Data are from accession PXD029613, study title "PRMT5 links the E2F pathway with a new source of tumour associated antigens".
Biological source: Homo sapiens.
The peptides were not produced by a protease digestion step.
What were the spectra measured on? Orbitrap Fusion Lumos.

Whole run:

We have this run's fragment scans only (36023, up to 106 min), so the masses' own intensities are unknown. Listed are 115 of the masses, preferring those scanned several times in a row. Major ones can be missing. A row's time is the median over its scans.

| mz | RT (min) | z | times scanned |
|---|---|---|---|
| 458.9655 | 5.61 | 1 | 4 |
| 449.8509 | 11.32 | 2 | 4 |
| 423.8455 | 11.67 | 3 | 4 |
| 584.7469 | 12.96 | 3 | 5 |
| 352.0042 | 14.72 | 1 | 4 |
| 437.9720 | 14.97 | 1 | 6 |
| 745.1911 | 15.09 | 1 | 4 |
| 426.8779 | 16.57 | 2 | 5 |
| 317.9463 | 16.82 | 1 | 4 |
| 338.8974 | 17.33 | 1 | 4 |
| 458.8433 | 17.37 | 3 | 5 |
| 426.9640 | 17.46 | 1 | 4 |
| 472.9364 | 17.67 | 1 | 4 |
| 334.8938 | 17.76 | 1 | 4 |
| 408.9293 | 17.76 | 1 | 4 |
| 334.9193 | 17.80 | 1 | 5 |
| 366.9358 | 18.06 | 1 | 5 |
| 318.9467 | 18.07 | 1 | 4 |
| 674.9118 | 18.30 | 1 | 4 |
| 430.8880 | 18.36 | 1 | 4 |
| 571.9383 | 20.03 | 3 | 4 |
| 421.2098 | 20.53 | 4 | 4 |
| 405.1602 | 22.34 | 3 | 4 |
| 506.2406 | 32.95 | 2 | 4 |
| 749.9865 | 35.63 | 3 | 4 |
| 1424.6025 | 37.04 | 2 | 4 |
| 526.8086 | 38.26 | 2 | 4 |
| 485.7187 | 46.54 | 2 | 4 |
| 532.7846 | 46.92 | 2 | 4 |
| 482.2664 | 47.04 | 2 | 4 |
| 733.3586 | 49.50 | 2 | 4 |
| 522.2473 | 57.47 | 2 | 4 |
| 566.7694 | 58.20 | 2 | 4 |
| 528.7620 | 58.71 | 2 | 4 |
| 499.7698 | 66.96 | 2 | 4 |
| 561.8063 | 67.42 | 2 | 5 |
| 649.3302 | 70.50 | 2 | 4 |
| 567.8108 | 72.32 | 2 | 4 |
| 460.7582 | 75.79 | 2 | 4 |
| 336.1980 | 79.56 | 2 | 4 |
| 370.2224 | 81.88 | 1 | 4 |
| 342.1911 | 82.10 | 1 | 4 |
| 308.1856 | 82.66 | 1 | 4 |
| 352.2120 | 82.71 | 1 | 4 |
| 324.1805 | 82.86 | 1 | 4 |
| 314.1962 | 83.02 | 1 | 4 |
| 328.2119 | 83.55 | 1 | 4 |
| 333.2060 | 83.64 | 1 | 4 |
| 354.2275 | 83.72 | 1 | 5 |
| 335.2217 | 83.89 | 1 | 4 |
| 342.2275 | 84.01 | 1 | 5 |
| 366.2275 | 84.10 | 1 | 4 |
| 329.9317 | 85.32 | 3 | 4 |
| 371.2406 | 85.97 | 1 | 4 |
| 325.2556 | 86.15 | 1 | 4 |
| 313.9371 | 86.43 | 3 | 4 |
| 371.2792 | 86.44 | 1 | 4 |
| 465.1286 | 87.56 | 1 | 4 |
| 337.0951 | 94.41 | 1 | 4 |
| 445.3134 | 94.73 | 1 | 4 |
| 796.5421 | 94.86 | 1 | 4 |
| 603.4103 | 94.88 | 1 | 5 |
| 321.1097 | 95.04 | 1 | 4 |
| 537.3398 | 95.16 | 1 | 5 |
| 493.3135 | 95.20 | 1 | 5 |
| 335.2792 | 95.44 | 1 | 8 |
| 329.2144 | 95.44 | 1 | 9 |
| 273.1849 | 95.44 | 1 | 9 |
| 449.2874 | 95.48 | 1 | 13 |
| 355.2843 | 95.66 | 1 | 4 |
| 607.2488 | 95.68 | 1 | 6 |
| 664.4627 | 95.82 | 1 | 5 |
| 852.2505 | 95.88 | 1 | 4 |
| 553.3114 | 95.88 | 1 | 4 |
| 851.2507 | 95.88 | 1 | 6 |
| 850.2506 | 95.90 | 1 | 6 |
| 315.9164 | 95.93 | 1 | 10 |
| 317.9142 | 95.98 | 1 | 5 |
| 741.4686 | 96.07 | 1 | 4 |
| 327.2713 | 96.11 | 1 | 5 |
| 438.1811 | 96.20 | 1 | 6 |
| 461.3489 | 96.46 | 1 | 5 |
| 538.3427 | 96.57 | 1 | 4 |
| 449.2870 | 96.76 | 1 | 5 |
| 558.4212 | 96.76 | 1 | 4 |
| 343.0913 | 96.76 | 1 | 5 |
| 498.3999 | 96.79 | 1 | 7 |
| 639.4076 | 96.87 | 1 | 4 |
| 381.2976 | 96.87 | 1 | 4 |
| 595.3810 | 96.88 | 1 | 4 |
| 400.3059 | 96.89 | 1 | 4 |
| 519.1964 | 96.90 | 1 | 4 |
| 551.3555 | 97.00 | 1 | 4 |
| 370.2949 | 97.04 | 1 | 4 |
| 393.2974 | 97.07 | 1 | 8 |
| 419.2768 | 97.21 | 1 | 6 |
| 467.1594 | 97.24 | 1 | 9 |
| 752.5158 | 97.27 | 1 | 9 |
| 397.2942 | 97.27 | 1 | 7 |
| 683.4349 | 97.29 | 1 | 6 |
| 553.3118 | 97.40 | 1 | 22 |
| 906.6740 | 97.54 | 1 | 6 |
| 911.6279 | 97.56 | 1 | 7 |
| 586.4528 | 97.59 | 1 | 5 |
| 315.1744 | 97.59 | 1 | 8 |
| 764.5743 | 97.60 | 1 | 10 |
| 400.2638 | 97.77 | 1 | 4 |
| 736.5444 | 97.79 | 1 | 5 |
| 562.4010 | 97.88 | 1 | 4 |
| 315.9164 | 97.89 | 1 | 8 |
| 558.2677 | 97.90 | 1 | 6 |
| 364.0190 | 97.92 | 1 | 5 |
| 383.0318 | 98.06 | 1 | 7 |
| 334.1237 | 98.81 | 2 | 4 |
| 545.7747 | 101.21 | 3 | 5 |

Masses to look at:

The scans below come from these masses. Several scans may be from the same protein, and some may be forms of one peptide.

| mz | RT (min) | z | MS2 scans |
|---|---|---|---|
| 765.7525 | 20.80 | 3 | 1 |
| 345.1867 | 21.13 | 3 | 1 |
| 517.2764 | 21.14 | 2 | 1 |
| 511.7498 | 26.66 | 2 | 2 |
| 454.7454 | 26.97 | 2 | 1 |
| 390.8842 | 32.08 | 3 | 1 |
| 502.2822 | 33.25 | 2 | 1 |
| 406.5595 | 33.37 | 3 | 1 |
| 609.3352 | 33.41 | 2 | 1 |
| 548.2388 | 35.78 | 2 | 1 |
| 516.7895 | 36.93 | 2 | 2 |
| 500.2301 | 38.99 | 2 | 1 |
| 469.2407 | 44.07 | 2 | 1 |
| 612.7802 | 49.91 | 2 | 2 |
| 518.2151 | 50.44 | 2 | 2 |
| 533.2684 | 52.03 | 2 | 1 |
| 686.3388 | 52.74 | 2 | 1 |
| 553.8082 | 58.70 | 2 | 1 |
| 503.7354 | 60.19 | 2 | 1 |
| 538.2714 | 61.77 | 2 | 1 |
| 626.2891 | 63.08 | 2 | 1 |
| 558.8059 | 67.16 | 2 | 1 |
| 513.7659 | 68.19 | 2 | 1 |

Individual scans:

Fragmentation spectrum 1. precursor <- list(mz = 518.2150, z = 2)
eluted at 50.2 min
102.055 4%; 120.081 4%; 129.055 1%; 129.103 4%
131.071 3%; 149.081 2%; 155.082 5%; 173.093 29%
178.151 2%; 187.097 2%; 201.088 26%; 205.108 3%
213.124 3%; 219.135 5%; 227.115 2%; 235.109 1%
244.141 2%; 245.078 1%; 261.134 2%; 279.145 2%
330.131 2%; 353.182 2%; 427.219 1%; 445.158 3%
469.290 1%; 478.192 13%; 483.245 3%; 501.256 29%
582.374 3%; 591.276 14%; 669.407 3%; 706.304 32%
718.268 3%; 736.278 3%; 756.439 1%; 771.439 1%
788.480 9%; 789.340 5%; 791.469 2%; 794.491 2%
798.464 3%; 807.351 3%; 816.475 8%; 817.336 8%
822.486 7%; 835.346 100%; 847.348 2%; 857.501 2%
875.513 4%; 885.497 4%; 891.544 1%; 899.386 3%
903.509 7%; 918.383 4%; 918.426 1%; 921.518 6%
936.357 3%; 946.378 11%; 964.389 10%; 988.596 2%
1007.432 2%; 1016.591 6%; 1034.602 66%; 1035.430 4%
Interpreted peaks:
102.055: a1
173.093: a2
201.088: b2
245.078: internal ED
330.131: b3
445.158: b4
591.276: y5
706.304: y6
817.336: y7-H2O
835.346: y7
1035.430: p
Putative IDs:
- EAEDSDRDV - toss-up
- AEEDSDRDV - long shot

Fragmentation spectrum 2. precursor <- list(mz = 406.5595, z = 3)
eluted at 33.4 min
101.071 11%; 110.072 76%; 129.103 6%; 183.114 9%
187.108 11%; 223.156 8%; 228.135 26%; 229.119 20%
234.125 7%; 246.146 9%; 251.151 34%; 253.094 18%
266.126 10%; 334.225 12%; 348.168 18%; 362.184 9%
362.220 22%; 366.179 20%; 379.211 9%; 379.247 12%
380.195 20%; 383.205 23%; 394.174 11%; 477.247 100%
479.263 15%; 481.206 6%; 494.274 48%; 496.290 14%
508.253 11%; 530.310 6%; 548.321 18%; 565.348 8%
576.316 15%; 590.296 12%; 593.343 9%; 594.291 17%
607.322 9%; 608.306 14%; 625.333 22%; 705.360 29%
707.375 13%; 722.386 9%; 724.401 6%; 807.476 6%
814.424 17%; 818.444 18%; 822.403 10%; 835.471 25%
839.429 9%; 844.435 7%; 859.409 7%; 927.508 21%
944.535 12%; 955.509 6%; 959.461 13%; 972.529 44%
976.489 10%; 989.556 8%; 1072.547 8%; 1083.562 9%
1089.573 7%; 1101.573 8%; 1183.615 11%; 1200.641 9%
Interpreted peaks:
101.071: imm(Q)
110.072: imm(H)
223.156: internal LH-CO
228.135: y2-H2O
229.119: y2-NH3
246.146: y2
251.151: internal LH
253.094: internal HD
266.126: internal HQ
362.184: internal ELH-H2O
362.220: b3-NH3
366.179: y3-NH3
379.211: internal LHQ
379.247: b3
380.195: internal ELH
383.205: y3
477.247: b4-NH3
479.263: y4-NH3
481.206: internal HDVE
494.274: b4
496.290: y4
508.253: internal ELHQ
565.348: a5
576.316: b5-NH3
593.343: b5
607.322: y5-H2O
608.306: y5-NH3
625.333: y5
705.360: b6-NH3
707.375: y6-NH3
722.386: b6
724.401: y6
807.476: a7
818.444: b7-NH3
822.403: y7-NH3
835.471: b7
839.429: y7
944.535: a8
955.509: b8-NH3
959.461: y8-NH3
972.529: b8
976.489: y8
1072.547: y9-NH3
1083.562: b9-NH3
1089.573: y9
Putative IDs:
- KLHDVELHQV - near certain

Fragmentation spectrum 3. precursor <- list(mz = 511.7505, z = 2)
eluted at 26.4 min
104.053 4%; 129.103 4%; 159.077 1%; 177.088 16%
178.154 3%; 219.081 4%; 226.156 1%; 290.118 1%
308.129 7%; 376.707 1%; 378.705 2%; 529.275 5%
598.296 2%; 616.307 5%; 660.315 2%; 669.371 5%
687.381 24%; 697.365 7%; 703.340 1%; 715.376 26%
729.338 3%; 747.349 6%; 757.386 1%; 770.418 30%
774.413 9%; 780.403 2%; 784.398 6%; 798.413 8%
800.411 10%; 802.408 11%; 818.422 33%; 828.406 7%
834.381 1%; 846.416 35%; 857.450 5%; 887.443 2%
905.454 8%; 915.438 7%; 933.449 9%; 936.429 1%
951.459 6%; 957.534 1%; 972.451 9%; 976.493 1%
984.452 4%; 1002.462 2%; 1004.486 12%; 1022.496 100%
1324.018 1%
Interpreted peaks:
104.053: imm(M)
159.077: y2-H2O
177.088: y2
290.118: y3-H2O
308.129: y3
529.275: b4
598.296: b5-H2O
616.307: b5
687.381: a6
697.365: b6-H2O
715.376: b6
818.422: a7
828.406: b7-H2O
846.416: b7
905.454: a8
915.438: b8-H2O
933.449: b8
1022.496: p
Putative IDs:
- REKDSVMSA - near certain

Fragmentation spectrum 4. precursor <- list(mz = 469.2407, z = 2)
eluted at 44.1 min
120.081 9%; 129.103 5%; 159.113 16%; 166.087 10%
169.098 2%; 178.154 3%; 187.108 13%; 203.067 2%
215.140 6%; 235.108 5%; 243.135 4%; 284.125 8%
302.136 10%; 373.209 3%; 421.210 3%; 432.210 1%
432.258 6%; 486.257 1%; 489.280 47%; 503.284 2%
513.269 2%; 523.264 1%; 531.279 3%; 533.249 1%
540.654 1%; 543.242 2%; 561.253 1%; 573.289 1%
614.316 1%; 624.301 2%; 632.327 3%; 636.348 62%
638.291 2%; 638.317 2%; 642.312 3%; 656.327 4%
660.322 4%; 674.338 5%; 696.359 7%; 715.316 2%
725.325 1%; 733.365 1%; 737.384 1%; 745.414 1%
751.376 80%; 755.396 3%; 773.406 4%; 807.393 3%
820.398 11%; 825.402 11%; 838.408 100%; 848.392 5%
Interpreted peaks:
120.081: imm(F)
159.113: a2
169.098: b2-H2O
187.108: b2
203.067: internal SD
284.125: b3-H2O
302.136: b3
432.258: y4
489.280: y5
636.348: y6
733.365: y7-H2O
751.376: y7
820.398: y8-H2O
838.408: y8
Putative IDs:
- VSDFGGRSL - near certain
Likely co-fragmented peptide: IEDKSTVF/2 at m/z 469.75, with y1 166.087, b2 243.135, b4 486.257, b5 573.289, b6 674.338, y6 696.359, b7 773.406, y7 825.402

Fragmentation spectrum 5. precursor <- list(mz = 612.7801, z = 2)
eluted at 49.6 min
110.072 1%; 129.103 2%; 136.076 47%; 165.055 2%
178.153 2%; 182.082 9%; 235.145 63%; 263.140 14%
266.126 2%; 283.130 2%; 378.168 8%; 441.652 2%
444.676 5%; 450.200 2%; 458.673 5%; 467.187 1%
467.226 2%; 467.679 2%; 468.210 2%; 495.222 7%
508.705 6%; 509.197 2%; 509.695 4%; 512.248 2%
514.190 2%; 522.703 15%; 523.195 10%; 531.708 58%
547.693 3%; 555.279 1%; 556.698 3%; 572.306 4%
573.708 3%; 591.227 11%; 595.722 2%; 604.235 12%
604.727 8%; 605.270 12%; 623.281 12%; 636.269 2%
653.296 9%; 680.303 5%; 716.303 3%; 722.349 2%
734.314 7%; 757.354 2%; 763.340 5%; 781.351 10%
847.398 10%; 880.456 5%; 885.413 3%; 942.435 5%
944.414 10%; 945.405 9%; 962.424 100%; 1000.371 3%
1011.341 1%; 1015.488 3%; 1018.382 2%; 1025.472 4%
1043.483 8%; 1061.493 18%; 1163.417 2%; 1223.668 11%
Interpreted peaks:
110.072: imm(H)
136.076: imm(Y)
182.082: y1
235.145: a2
263.140: b2
266.126: internal HQ
283.130: y2
378.168: b3
450.200: y4-H2O
468.210: y4
495.222: internal DLEH
605.270: y5
716.303: y6-H2O
734.314: y6
757.354: b6
847.398: y7
885.413: b7
942.435: b8
944.414: y8-H2O
945.405: y8-NH3
962.424: y8
1015.488: a9
1025.472: b9-H2O
1043.483: b9
1061.493: y9
Putative IDs:
- YVDLEHQGTY - near certain
Likely co-fragmented peptide: KSDLQPPNYY/2 at m/z 612.80, with b5 572.306, y5 653.296, y6 781.351, b8 880.456

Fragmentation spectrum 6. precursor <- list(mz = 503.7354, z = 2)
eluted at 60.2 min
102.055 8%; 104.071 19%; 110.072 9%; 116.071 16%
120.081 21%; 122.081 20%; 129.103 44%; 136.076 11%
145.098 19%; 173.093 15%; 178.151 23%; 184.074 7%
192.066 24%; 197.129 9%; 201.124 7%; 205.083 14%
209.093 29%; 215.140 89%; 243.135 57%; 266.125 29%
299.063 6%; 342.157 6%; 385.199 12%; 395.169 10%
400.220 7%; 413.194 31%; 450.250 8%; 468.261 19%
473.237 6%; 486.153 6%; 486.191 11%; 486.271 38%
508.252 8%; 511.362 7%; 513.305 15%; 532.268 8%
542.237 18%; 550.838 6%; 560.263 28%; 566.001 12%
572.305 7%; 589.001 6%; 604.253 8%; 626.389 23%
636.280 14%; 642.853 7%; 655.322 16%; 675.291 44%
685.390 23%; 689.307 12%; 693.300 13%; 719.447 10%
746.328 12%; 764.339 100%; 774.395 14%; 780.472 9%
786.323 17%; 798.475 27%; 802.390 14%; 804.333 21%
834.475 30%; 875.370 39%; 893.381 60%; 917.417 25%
Interpreted peaks:
102.055: imm(E)
110.072: imm(H)
120.081: imm(F)
205.083: y2
215.140: a2
243.135: b2
266.125: internal AGH
342.157: internal GHF
395.169: internal EAGH
413.194: internal AGHF
508.252: b5
636.280: y5
655.322: b6
675.291: y6-H2O
693.300: y6
746.328: y7-H2O
764.339: y7
774.395: a7
802.390: b7
875.370: y8-H2O
893.381: y8
917.417: b8
Putative IDs:
- LEAGHFFDA - near certain

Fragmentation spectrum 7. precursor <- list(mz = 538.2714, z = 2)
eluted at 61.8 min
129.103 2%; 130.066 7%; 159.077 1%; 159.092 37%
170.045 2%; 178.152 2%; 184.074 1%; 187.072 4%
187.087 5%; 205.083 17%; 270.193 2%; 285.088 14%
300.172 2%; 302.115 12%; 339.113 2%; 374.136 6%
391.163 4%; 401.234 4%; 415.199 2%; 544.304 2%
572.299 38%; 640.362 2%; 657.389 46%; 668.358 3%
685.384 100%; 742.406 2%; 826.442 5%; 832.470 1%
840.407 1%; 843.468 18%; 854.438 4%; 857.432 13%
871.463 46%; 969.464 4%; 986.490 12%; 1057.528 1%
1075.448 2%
Interpreted peaks:
159.092: imm(W)
187.072: y2-H2O
205.083: y2
270.193: b2
300.172: internal IW
302.115: internal WD
391.163: y3
401.234: b3
415.199: internal IWD
544.304: a5
572.299: b5
657.389: a6
668.358: b6-NH3
685.384: b6
843.468: a7
854.438: b7-NH3
871.463: b7
969.464: b8-NH3
986.490: b8
Putative IDs:
- RIMGNIWDA - near certain

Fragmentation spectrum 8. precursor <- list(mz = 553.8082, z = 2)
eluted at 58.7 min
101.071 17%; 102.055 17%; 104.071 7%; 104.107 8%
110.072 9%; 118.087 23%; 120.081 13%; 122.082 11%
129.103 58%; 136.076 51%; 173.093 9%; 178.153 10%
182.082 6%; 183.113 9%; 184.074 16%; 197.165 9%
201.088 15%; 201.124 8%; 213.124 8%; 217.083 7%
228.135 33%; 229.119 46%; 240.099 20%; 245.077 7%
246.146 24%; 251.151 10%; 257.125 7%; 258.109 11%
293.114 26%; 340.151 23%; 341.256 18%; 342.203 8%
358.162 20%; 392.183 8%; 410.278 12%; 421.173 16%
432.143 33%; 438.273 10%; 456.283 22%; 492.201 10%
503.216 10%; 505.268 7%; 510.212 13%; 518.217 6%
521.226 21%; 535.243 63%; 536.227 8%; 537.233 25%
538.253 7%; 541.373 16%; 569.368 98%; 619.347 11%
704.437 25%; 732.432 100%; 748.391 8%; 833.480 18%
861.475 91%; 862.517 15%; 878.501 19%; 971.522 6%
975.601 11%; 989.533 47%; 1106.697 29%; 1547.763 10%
Interpreted peaks:
101.071: imm(Q)
102.055: a1
118.087: y1
136.076: imm(Y)
201.124: a2
229.119: b2
358.162: y3-NH3
438.273: b4-H2O
456.283: b4
619.347: b5
704.437: a6
732.432: b6
861.475: y7-NH3
878.501: y7
971.522: b8-H2O
989.533: b8
Putative IDs:
- EVVKYLQEV - likely
- EVVKYLEQV - long shot

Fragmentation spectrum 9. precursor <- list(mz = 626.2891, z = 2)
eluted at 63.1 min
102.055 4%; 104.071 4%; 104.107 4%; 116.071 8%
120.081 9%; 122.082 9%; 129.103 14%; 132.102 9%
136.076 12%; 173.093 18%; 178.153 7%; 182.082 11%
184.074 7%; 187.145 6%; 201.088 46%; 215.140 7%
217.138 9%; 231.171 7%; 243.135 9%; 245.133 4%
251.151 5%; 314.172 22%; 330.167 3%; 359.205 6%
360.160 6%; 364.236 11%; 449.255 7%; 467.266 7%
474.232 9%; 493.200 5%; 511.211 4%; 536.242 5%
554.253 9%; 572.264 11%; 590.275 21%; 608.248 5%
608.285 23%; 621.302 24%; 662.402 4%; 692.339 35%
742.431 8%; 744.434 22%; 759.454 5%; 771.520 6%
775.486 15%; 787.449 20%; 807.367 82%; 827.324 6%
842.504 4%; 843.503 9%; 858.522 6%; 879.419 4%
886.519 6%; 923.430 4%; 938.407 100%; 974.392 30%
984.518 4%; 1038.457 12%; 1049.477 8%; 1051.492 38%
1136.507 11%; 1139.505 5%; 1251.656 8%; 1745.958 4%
Interpreted peaks:
102.055: imm(E)
116.071: y1
120.081: imm(F)
173.093: a2
201.088: b2
215.140: internal EI-CO
217.138: internal IM-CO
243.135: internal EI
245.133: internal IM
314.172: b3
359.205: y3
360.160: internal IMD
474.232: y4
621.302: y5
692.339: y6
807.367: y7
938.407: y8
1049.477: b9
1051.492: y9
1136.507: b10
Putative IDs:
- AEIMDAFDRSP - near certain

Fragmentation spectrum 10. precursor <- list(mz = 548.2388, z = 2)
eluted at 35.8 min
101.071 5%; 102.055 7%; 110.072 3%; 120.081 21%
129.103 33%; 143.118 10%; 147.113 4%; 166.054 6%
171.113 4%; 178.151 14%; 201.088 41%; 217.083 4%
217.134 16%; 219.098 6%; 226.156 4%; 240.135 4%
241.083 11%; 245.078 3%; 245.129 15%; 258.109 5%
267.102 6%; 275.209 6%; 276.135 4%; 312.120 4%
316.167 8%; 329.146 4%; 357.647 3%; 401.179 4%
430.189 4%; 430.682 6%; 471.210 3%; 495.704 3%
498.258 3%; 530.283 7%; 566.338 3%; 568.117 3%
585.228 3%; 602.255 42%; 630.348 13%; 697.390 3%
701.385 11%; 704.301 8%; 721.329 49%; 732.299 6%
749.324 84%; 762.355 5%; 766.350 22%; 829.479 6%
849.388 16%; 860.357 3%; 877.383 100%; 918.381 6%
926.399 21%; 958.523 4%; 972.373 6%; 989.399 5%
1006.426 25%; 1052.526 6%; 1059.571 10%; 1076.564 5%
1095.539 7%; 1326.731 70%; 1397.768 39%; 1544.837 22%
Interpreted peaks:
101.071: imm(Q)
102.055: imm(E)
120.081: imm(F)
201.088: y2-H2O
217.083: a2
219.098: y2
245.078: b2
258.109: internal QE
276.135: internal FQ
329.146: y3-H2O
401.179: b3
430.189: b7-H2O(2+)
430.682: b7-NH3(2+)
585.228: b5-NH3
602.255: b5
721.329: a6
732.299: b6-NH3
749.324: b6
849.388: a7
860.357: b7-NH3
877.383: b7
989.399: b8-NH3
1006.426: b8
Putative IDs:
- DERSNFQEA - near certain

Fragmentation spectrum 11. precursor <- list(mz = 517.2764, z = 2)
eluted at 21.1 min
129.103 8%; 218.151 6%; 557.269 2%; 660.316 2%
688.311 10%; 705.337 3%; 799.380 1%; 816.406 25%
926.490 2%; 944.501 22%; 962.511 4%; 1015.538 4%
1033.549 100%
Interpreted peaks:
218.151: y2
557.269: b5
660.316: a6
688.311: b6
799.380: b7-NH3
816.406: b7
926.490: b8-H2O
944.501: b8
1033.549: p
Putative IDs:
- RESPSMKKA - near certain

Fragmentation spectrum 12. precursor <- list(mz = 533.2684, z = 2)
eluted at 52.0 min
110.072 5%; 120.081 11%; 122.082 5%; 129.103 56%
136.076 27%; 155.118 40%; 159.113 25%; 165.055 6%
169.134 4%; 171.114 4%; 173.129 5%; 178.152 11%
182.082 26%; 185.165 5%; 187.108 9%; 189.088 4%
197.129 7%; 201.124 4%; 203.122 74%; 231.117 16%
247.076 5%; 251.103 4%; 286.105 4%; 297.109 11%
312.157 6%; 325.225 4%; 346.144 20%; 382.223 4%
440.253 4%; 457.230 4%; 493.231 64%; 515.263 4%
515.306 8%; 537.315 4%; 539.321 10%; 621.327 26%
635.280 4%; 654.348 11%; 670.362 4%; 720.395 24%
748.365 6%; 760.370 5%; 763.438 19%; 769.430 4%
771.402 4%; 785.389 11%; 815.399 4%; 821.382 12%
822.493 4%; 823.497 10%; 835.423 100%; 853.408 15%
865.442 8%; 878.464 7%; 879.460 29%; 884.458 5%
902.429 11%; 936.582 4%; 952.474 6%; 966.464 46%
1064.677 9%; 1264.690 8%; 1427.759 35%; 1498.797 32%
Interpreted peaks:
136.076: imm(Y)
169.134: internal PV-CO
182.082: y1
197.129: internal PV
203.122: a2
231.117: b2
247.076: internal MD
297.109: y2
312.157: internal PVD
325.225: internal VKP
346.144: b3
440.253: internal DVKP
493.231: y4
621.327: y5
670.362: b6
720.395: y6
769.430: b7
835.423: y7
884.458: b8
966.464: y8
Putative IDs:
- VMDVKPVDY - near certain

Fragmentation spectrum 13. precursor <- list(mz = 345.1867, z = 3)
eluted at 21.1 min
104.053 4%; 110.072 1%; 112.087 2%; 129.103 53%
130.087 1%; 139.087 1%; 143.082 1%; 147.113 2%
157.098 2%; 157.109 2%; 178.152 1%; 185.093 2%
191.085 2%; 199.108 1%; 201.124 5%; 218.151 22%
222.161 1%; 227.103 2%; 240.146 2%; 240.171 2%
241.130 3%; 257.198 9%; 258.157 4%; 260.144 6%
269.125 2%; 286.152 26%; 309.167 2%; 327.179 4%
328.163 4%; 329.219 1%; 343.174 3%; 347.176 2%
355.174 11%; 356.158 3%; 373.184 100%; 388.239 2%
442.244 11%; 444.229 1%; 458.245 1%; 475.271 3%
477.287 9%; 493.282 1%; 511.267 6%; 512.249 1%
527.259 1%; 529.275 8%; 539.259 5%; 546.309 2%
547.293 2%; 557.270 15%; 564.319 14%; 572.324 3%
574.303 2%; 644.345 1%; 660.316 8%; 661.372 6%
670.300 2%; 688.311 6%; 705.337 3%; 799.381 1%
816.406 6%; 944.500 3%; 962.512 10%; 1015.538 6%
Same neutral mass as scan 11, in a different charge state and at about the same time. The peaks in common include scan 11's b5, b6, b7, b8 and y2.
Interpreted peaks:
104.053: imm(M)
112.087: imm(R-NH3)
157.098: internal SP-CO
185.093: internal SP
201.124: y2-NH3
218.151: y2
257.198: internal KK
258.157: a2
260.144: internal MK
269.125: b2-NH3
286.152: b2
329.219: y3-NH3
347.176: internal SMK
355.174: b3-H2O
356.158: b3-NH3
373.184: b3
388.239: internal MKK
444.229: internal PSMK
475.271: internal SMKK
477.287: y4
529.275: a5
539.259: b5-H2O
546.309: y5-H2O
547.293: y5-NH3
557.270: b5
564.319: y5
572.324: internal PSMKK
644.345: y6-NH3
660.316: a6
661.372: y6
670.300: b6-H2O
688.311: b6
799.381: b7-NH3
816.406: b7
944.500: b8
Putative IDs:
- RESPSMKKA - near certain

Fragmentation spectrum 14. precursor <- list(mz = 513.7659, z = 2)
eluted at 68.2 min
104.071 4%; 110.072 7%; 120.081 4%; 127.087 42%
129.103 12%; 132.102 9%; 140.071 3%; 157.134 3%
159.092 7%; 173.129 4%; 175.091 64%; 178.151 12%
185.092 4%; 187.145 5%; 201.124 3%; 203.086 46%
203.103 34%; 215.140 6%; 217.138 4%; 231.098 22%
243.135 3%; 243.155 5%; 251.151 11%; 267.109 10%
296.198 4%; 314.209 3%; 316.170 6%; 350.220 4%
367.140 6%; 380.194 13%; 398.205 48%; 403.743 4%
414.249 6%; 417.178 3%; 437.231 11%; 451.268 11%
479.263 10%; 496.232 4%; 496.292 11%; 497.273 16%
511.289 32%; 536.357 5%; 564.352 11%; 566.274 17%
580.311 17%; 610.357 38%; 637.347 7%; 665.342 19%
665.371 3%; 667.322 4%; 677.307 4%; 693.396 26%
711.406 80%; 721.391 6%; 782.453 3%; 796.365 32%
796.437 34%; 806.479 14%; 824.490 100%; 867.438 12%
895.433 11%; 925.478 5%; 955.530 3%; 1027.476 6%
Interpreted peaks:
110.072: imm(H)
132.102: y1
159.092: imm(W)
203.103: a2
231.098: b2
380.194: internal LHE
417.178: b3
437.231: internal WLH
479.263: y4-H2O
497.273: y4
566.274: internal EWLH
610.357: y5
667.322: b5
796.365: b6
796.437: y6
867.438: a7
895.433: b7
925.478: y7
Putative IDs:
- TEWLHEVL - near certain
Likely co-fragmented peptide: AMLTVLHEI/2 at m/z 513.79, with b2 203.086, b3 316.170, y3 398.205, y4 511.289, y6 711.406, y7 824.490, y8 955.530

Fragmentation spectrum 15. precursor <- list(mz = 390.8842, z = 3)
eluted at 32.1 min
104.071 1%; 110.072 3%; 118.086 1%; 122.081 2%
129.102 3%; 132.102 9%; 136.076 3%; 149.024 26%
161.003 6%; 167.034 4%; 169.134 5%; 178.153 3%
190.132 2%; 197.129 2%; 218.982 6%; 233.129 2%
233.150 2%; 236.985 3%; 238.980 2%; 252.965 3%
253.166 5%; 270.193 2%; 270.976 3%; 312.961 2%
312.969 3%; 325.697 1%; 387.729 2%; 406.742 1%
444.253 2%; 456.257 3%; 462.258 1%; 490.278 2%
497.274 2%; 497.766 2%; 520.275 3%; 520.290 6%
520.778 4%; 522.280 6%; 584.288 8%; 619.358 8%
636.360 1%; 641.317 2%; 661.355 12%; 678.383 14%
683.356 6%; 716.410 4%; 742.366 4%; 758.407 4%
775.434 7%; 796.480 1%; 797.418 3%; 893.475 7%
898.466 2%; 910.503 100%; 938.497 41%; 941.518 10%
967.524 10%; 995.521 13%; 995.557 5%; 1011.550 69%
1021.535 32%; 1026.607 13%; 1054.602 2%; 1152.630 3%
Interpreted peaks:
110.072: imm(H)
132.102: y1
136.076: imm(Y)
233.150: y2
253.166: b2-NH3
270.193: b2
520.275: b8(2+)
522.280: b4
661.355: b5-NH3
678.383: b5
758.407: b6-NH3
775.434: b6
910.503: a7
938.497: b7
1021.535: b8-H2O
Putative IDs:
- LRHDRPYTL - near certain

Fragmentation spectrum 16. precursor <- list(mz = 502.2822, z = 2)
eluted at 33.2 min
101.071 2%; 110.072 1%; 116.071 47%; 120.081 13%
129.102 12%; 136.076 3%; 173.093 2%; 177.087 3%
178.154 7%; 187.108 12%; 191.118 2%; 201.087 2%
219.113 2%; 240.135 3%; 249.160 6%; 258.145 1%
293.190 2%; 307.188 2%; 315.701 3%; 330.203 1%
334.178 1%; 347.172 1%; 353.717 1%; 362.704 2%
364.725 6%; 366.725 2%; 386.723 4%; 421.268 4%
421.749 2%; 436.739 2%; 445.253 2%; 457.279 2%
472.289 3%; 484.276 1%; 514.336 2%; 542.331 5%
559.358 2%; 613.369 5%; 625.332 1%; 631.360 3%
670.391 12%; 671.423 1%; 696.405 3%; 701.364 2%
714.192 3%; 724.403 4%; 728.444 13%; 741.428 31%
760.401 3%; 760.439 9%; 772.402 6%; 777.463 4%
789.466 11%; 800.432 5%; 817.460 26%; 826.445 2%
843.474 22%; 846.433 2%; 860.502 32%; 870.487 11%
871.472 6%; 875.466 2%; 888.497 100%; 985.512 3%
Interpreted peaks:
101.071: imm(Q)
116.071: y1
120.081: imm(F)
187.108: y2
191.118: internal FA-CO
219.113: internal FA
240.135: b2-H2O
258.145: b2
334.178: y3
347.172: internal QFA
514.336: a5
542.331: b5
670.391: b6
789.466: a7
800.432: b7-NH3
817.460: b7
860.502: a8
870.487: b8-H2O
871.472: b8-NH3
875.466: y8
888.497: b8
Putative IDs:
- KEKGVQFAP - near certain

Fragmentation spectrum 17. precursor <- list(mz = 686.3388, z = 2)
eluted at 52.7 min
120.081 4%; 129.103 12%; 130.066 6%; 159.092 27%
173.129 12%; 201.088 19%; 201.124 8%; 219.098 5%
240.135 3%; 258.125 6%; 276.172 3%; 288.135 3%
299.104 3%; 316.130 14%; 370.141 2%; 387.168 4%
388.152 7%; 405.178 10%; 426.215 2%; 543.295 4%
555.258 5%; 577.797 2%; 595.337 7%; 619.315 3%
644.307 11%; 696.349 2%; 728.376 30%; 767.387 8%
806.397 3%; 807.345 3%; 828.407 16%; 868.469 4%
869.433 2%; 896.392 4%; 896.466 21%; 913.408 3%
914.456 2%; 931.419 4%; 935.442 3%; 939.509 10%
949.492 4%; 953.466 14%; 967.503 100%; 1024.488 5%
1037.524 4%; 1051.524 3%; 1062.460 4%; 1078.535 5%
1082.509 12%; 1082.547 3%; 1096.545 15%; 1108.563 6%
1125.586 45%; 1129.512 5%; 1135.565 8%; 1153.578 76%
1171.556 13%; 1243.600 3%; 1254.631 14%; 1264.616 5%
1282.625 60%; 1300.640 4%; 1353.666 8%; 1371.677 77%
Interpreted peaks:
120.081: imm(F)
159.092: imm(W)
173.129: a2
201.088: y2-H2O
201.124: b2
219.098: y2
240.135: internal PAA
258.125: internal AW
276.172: internal FK
288.135: internal WE-CO
316.130: internal WE
387.168: y3-H2O
405.178: y3
426.215: internal PAAW
555.258: internal PAAWE
595.337: b5-H2O
644.307: y6
728.376: b6
868.469: a8
896.392: y8
896.466: b8
939.509: a9
949.492: b9-H2O
967.503: b9
1024.488: y9
1125.586: a10
1135.565: b10-H2O
1153.578: b10
1171.556: y10
1254.631: a11
1264.616: b11-H2O
1282.625: b11
1371.677: p
Putative IDs:
- SLFKHDPAAWEA - near certain

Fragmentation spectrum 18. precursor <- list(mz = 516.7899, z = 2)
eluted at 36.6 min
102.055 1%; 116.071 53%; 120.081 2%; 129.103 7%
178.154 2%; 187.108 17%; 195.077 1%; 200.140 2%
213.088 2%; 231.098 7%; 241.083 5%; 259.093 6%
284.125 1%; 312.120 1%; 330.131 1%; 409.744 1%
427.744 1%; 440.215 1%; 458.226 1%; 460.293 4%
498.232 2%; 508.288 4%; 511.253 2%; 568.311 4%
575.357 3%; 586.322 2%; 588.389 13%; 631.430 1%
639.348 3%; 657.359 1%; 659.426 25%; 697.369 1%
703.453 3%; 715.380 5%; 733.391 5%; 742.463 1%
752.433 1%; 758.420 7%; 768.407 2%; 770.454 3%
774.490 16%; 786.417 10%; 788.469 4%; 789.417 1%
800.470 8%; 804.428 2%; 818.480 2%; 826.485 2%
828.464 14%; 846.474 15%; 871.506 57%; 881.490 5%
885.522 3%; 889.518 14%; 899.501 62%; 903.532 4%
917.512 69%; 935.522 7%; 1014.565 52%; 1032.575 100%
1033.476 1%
Interpreted peaks:
102.055: a1
116.071: y1
120.081: imm(F)
187.108: y2
200.140: internal AK
231.098: a2
241.083: b2-H2O
259.093: b2
312.120: b3-H2O
330.131: b3
440.215: b4-H2O
458.226: b4
460.293: internal KFLA
568.311: b5-H2O
575.357: y5
586.322: b5
703.453: y6
715.380: b6-H2O
733.391: b6
774.490: y7
818.480: a7
828.464: b7-H2O
846.474: b7
885.522: y8-H2O
889.518: a8
899.501: b8-H2O
903.532: y8
917.512: b8
1032.575: p
Putative IDs:
- EEAKKFLAP - near certain

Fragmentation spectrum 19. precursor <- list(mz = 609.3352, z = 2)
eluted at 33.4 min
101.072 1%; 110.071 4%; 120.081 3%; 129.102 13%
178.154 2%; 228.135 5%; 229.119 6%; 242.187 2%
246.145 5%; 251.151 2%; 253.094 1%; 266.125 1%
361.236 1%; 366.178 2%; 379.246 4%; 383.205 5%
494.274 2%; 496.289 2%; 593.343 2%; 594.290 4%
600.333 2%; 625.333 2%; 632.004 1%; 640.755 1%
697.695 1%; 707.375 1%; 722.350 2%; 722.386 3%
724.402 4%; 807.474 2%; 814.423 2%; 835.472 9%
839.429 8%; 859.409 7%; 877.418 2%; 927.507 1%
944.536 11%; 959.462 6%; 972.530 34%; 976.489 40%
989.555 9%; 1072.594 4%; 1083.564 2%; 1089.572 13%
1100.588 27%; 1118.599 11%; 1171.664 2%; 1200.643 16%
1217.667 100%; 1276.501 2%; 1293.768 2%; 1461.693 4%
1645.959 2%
The same neutral mass as scan 2, in a different charge state and at about the same time. Recurring here: that scan's y2, y3, y4, y5, y6, y7, y8 and y9.
Interpreted peaks:
101.072: imm(Q)
110.071: imm(H)
228.135: y2-H2O
229.119: y2-NH3
242.187: b2
246.145: y2
251.151: internal LH
253.094: internal HD
266.125: internal HQ
361.236: b3-H2O
366.178: y3-NH3
379.246: b3
383.205: y3
494.274: b4
496.289: y4
593.343: b5
600.333: p-H2O(2+)
625.333: y5
707.375: y6-NH3
722.386: b6
724.402: y6
807.474: a7
835.472: b7
839.429: y7
944.536: a8
959.462: y8-NH3
972.530: b8
976.489: y8
1072.594: a9
1083.564: b9-NH3
1089.572: y9
1100.588: b9
1217.667: p
Putative IDs:
- KLHDVELHQV - near certain

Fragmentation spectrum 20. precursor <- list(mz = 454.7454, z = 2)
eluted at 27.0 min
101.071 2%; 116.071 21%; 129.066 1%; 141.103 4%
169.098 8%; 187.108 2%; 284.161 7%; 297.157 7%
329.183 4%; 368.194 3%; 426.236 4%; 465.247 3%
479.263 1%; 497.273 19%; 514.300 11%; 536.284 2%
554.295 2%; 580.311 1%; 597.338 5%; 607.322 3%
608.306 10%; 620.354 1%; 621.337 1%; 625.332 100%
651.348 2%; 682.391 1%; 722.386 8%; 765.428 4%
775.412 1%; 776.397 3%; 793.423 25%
Interpreted peaks:
101.071: imm(Q)
116.071: y1
169.098: y2-H2O
187.108: y2
284.161: y3
297.157: internal PAQ
329.183: b3
368.194: internal APAQ
426.236: b4
465.247: internal PAQPA
479.263: b5-H2O
497.273: b5
580.311: y6
597.338: a6
607.322: b6-H2O
608.306: b6-NH3
625.332: b6
651.348: y7
722.386: b7
765.428: a8
775.412: b8-H2O
776.397: b8-NH3
793.423: b8
Putative IDs:
- KEAPAQPAP - very likely

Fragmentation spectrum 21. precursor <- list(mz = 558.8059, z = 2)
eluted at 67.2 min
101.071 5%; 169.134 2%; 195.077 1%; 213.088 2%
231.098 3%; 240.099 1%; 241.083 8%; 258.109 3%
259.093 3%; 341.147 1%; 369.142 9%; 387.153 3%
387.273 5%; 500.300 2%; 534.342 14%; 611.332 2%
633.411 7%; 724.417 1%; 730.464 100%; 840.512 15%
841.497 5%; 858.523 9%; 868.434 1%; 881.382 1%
Interpreted peaks:
101.071: imm(Q)
231.098: a2
240.099: internal EQ-H2O
241.083: b2-H2O
258.109: internal EQ
259.093: b2
369.142: b3-H2O
387.153: b3
387.273: y3
500.300: internal PVFR
534.342: y4
633.411: y5
730.464: y6
841.497: y7-NH3
858.523: y7
868.434: b7-H2O
Putative IDs:
- EEQPVFRLV - near certain

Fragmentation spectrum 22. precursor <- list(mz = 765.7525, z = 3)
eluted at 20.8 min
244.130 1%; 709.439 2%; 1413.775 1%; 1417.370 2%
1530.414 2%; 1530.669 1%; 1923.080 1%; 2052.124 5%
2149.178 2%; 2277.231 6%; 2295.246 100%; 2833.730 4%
Interpreted peaks:
244.130: y2
1413.775: y13
1923.080: b18
2052.124: b19
2149.178: b20
2295.246: p
Putative IDs:
- PKRKAEGDAKGDKAKVKDEPQ - toss-up

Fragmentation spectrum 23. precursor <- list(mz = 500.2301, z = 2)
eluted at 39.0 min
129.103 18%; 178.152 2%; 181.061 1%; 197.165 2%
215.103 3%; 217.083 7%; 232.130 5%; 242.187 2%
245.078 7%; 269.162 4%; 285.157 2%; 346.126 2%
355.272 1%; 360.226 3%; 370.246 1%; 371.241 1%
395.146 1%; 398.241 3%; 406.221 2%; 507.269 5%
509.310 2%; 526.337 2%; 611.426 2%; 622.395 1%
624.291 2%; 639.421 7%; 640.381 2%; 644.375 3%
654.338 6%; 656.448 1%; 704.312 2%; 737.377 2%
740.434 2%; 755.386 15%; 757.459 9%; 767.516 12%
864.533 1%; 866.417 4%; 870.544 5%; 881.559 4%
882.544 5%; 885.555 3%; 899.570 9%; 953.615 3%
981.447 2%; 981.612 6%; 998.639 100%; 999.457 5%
Interpreted peaks:
217.083: a2
245.078: b2
269.162: y2
346.126: b3
406.221: y3
507.269: y4
654.338: y5
737.377: y6-H2O
755.386: y6
866.417: y7-H2O
999.457: p
Putative IDs:
- DETFTHHL - near certain

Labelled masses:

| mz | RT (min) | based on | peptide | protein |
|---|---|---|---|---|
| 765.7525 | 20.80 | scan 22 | PKRKAEGDAKGDKAKVKDEPQ (uncertain) | HMGN2, if the peptide is right |
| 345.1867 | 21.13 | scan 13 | RESPSMKKA | COMMD10 |
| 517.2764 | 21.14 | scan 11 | RESPSMKKA | COMMD10 |
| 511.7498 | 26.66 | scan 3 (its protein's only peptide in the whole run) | REKDSVMSA | MRPL10 (rests on one peptide) |
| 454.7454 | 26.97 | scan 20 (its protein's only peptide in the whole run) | KEAPAQPAP | SF3A2 (rests on one peptide) |
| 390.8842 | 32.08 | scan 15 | LRHDRPYTL | PPWD1 |
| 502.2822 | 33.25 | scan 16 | KEKGVQFAP | AGPS |
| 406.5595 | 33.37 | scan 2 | KLHDVELHQV | GNB5 |
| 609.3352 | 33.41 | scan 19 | KLHDVELHQV | GNB5 |
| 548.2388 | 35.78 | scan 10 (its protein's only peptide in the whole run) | DERSNFQEA | MLH3 (rests on one peptide) |
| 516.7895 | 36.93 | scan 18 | EEAKKFLAP | XRCC5 |
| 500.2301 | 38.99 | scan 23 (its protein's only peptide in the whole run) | DETFTHHL | PDCD7 (rests on one peptide) |
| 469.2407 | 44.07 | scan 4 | VSDFGGRSL | RPA1 |
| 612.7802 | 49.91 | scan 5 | YVDLEHQGTY | MALT1 |
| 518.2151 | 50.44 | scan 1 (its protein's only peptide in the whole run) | EAEDSDRDV (only a guess) | IFFO1, if the peptide is right (rests on one peptide) |
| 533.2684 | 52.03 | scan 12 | VMDVKPVDY | RPA1 |
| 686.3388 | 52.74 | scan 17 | SLFKHDPAAWEA | JUP |
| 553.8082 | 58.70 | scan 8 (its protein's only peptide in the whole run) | EVVKYLQEV (uncertain) | PWWP3B, if the peptide is right (rests on one peptide) |
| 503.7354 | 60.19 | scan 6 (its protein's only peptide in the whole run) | LEAGHFFDA | SLC26A6 (rests on one peptide) |
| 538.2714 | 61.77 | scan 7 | RIMGNIWDA | NUP155 |
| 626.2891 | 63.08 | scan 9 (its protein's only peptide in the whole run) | AEIMDAFDRSP | BOK (rests on one peptide) |
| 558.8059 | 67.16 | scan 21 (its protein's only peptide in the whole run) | EEQPVFRLV | SAAL1 (rests on one peptide) |
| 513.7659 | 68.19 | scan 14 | TEWLHEVL | QRICH1 |

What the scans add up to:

- Scans 4 and 12: 2 peptides of Replication protein A 70 kDa DNA-binding subunit (RPA1, P27694). These scans cover residues 383-391 and 591-599 of its 616 residues.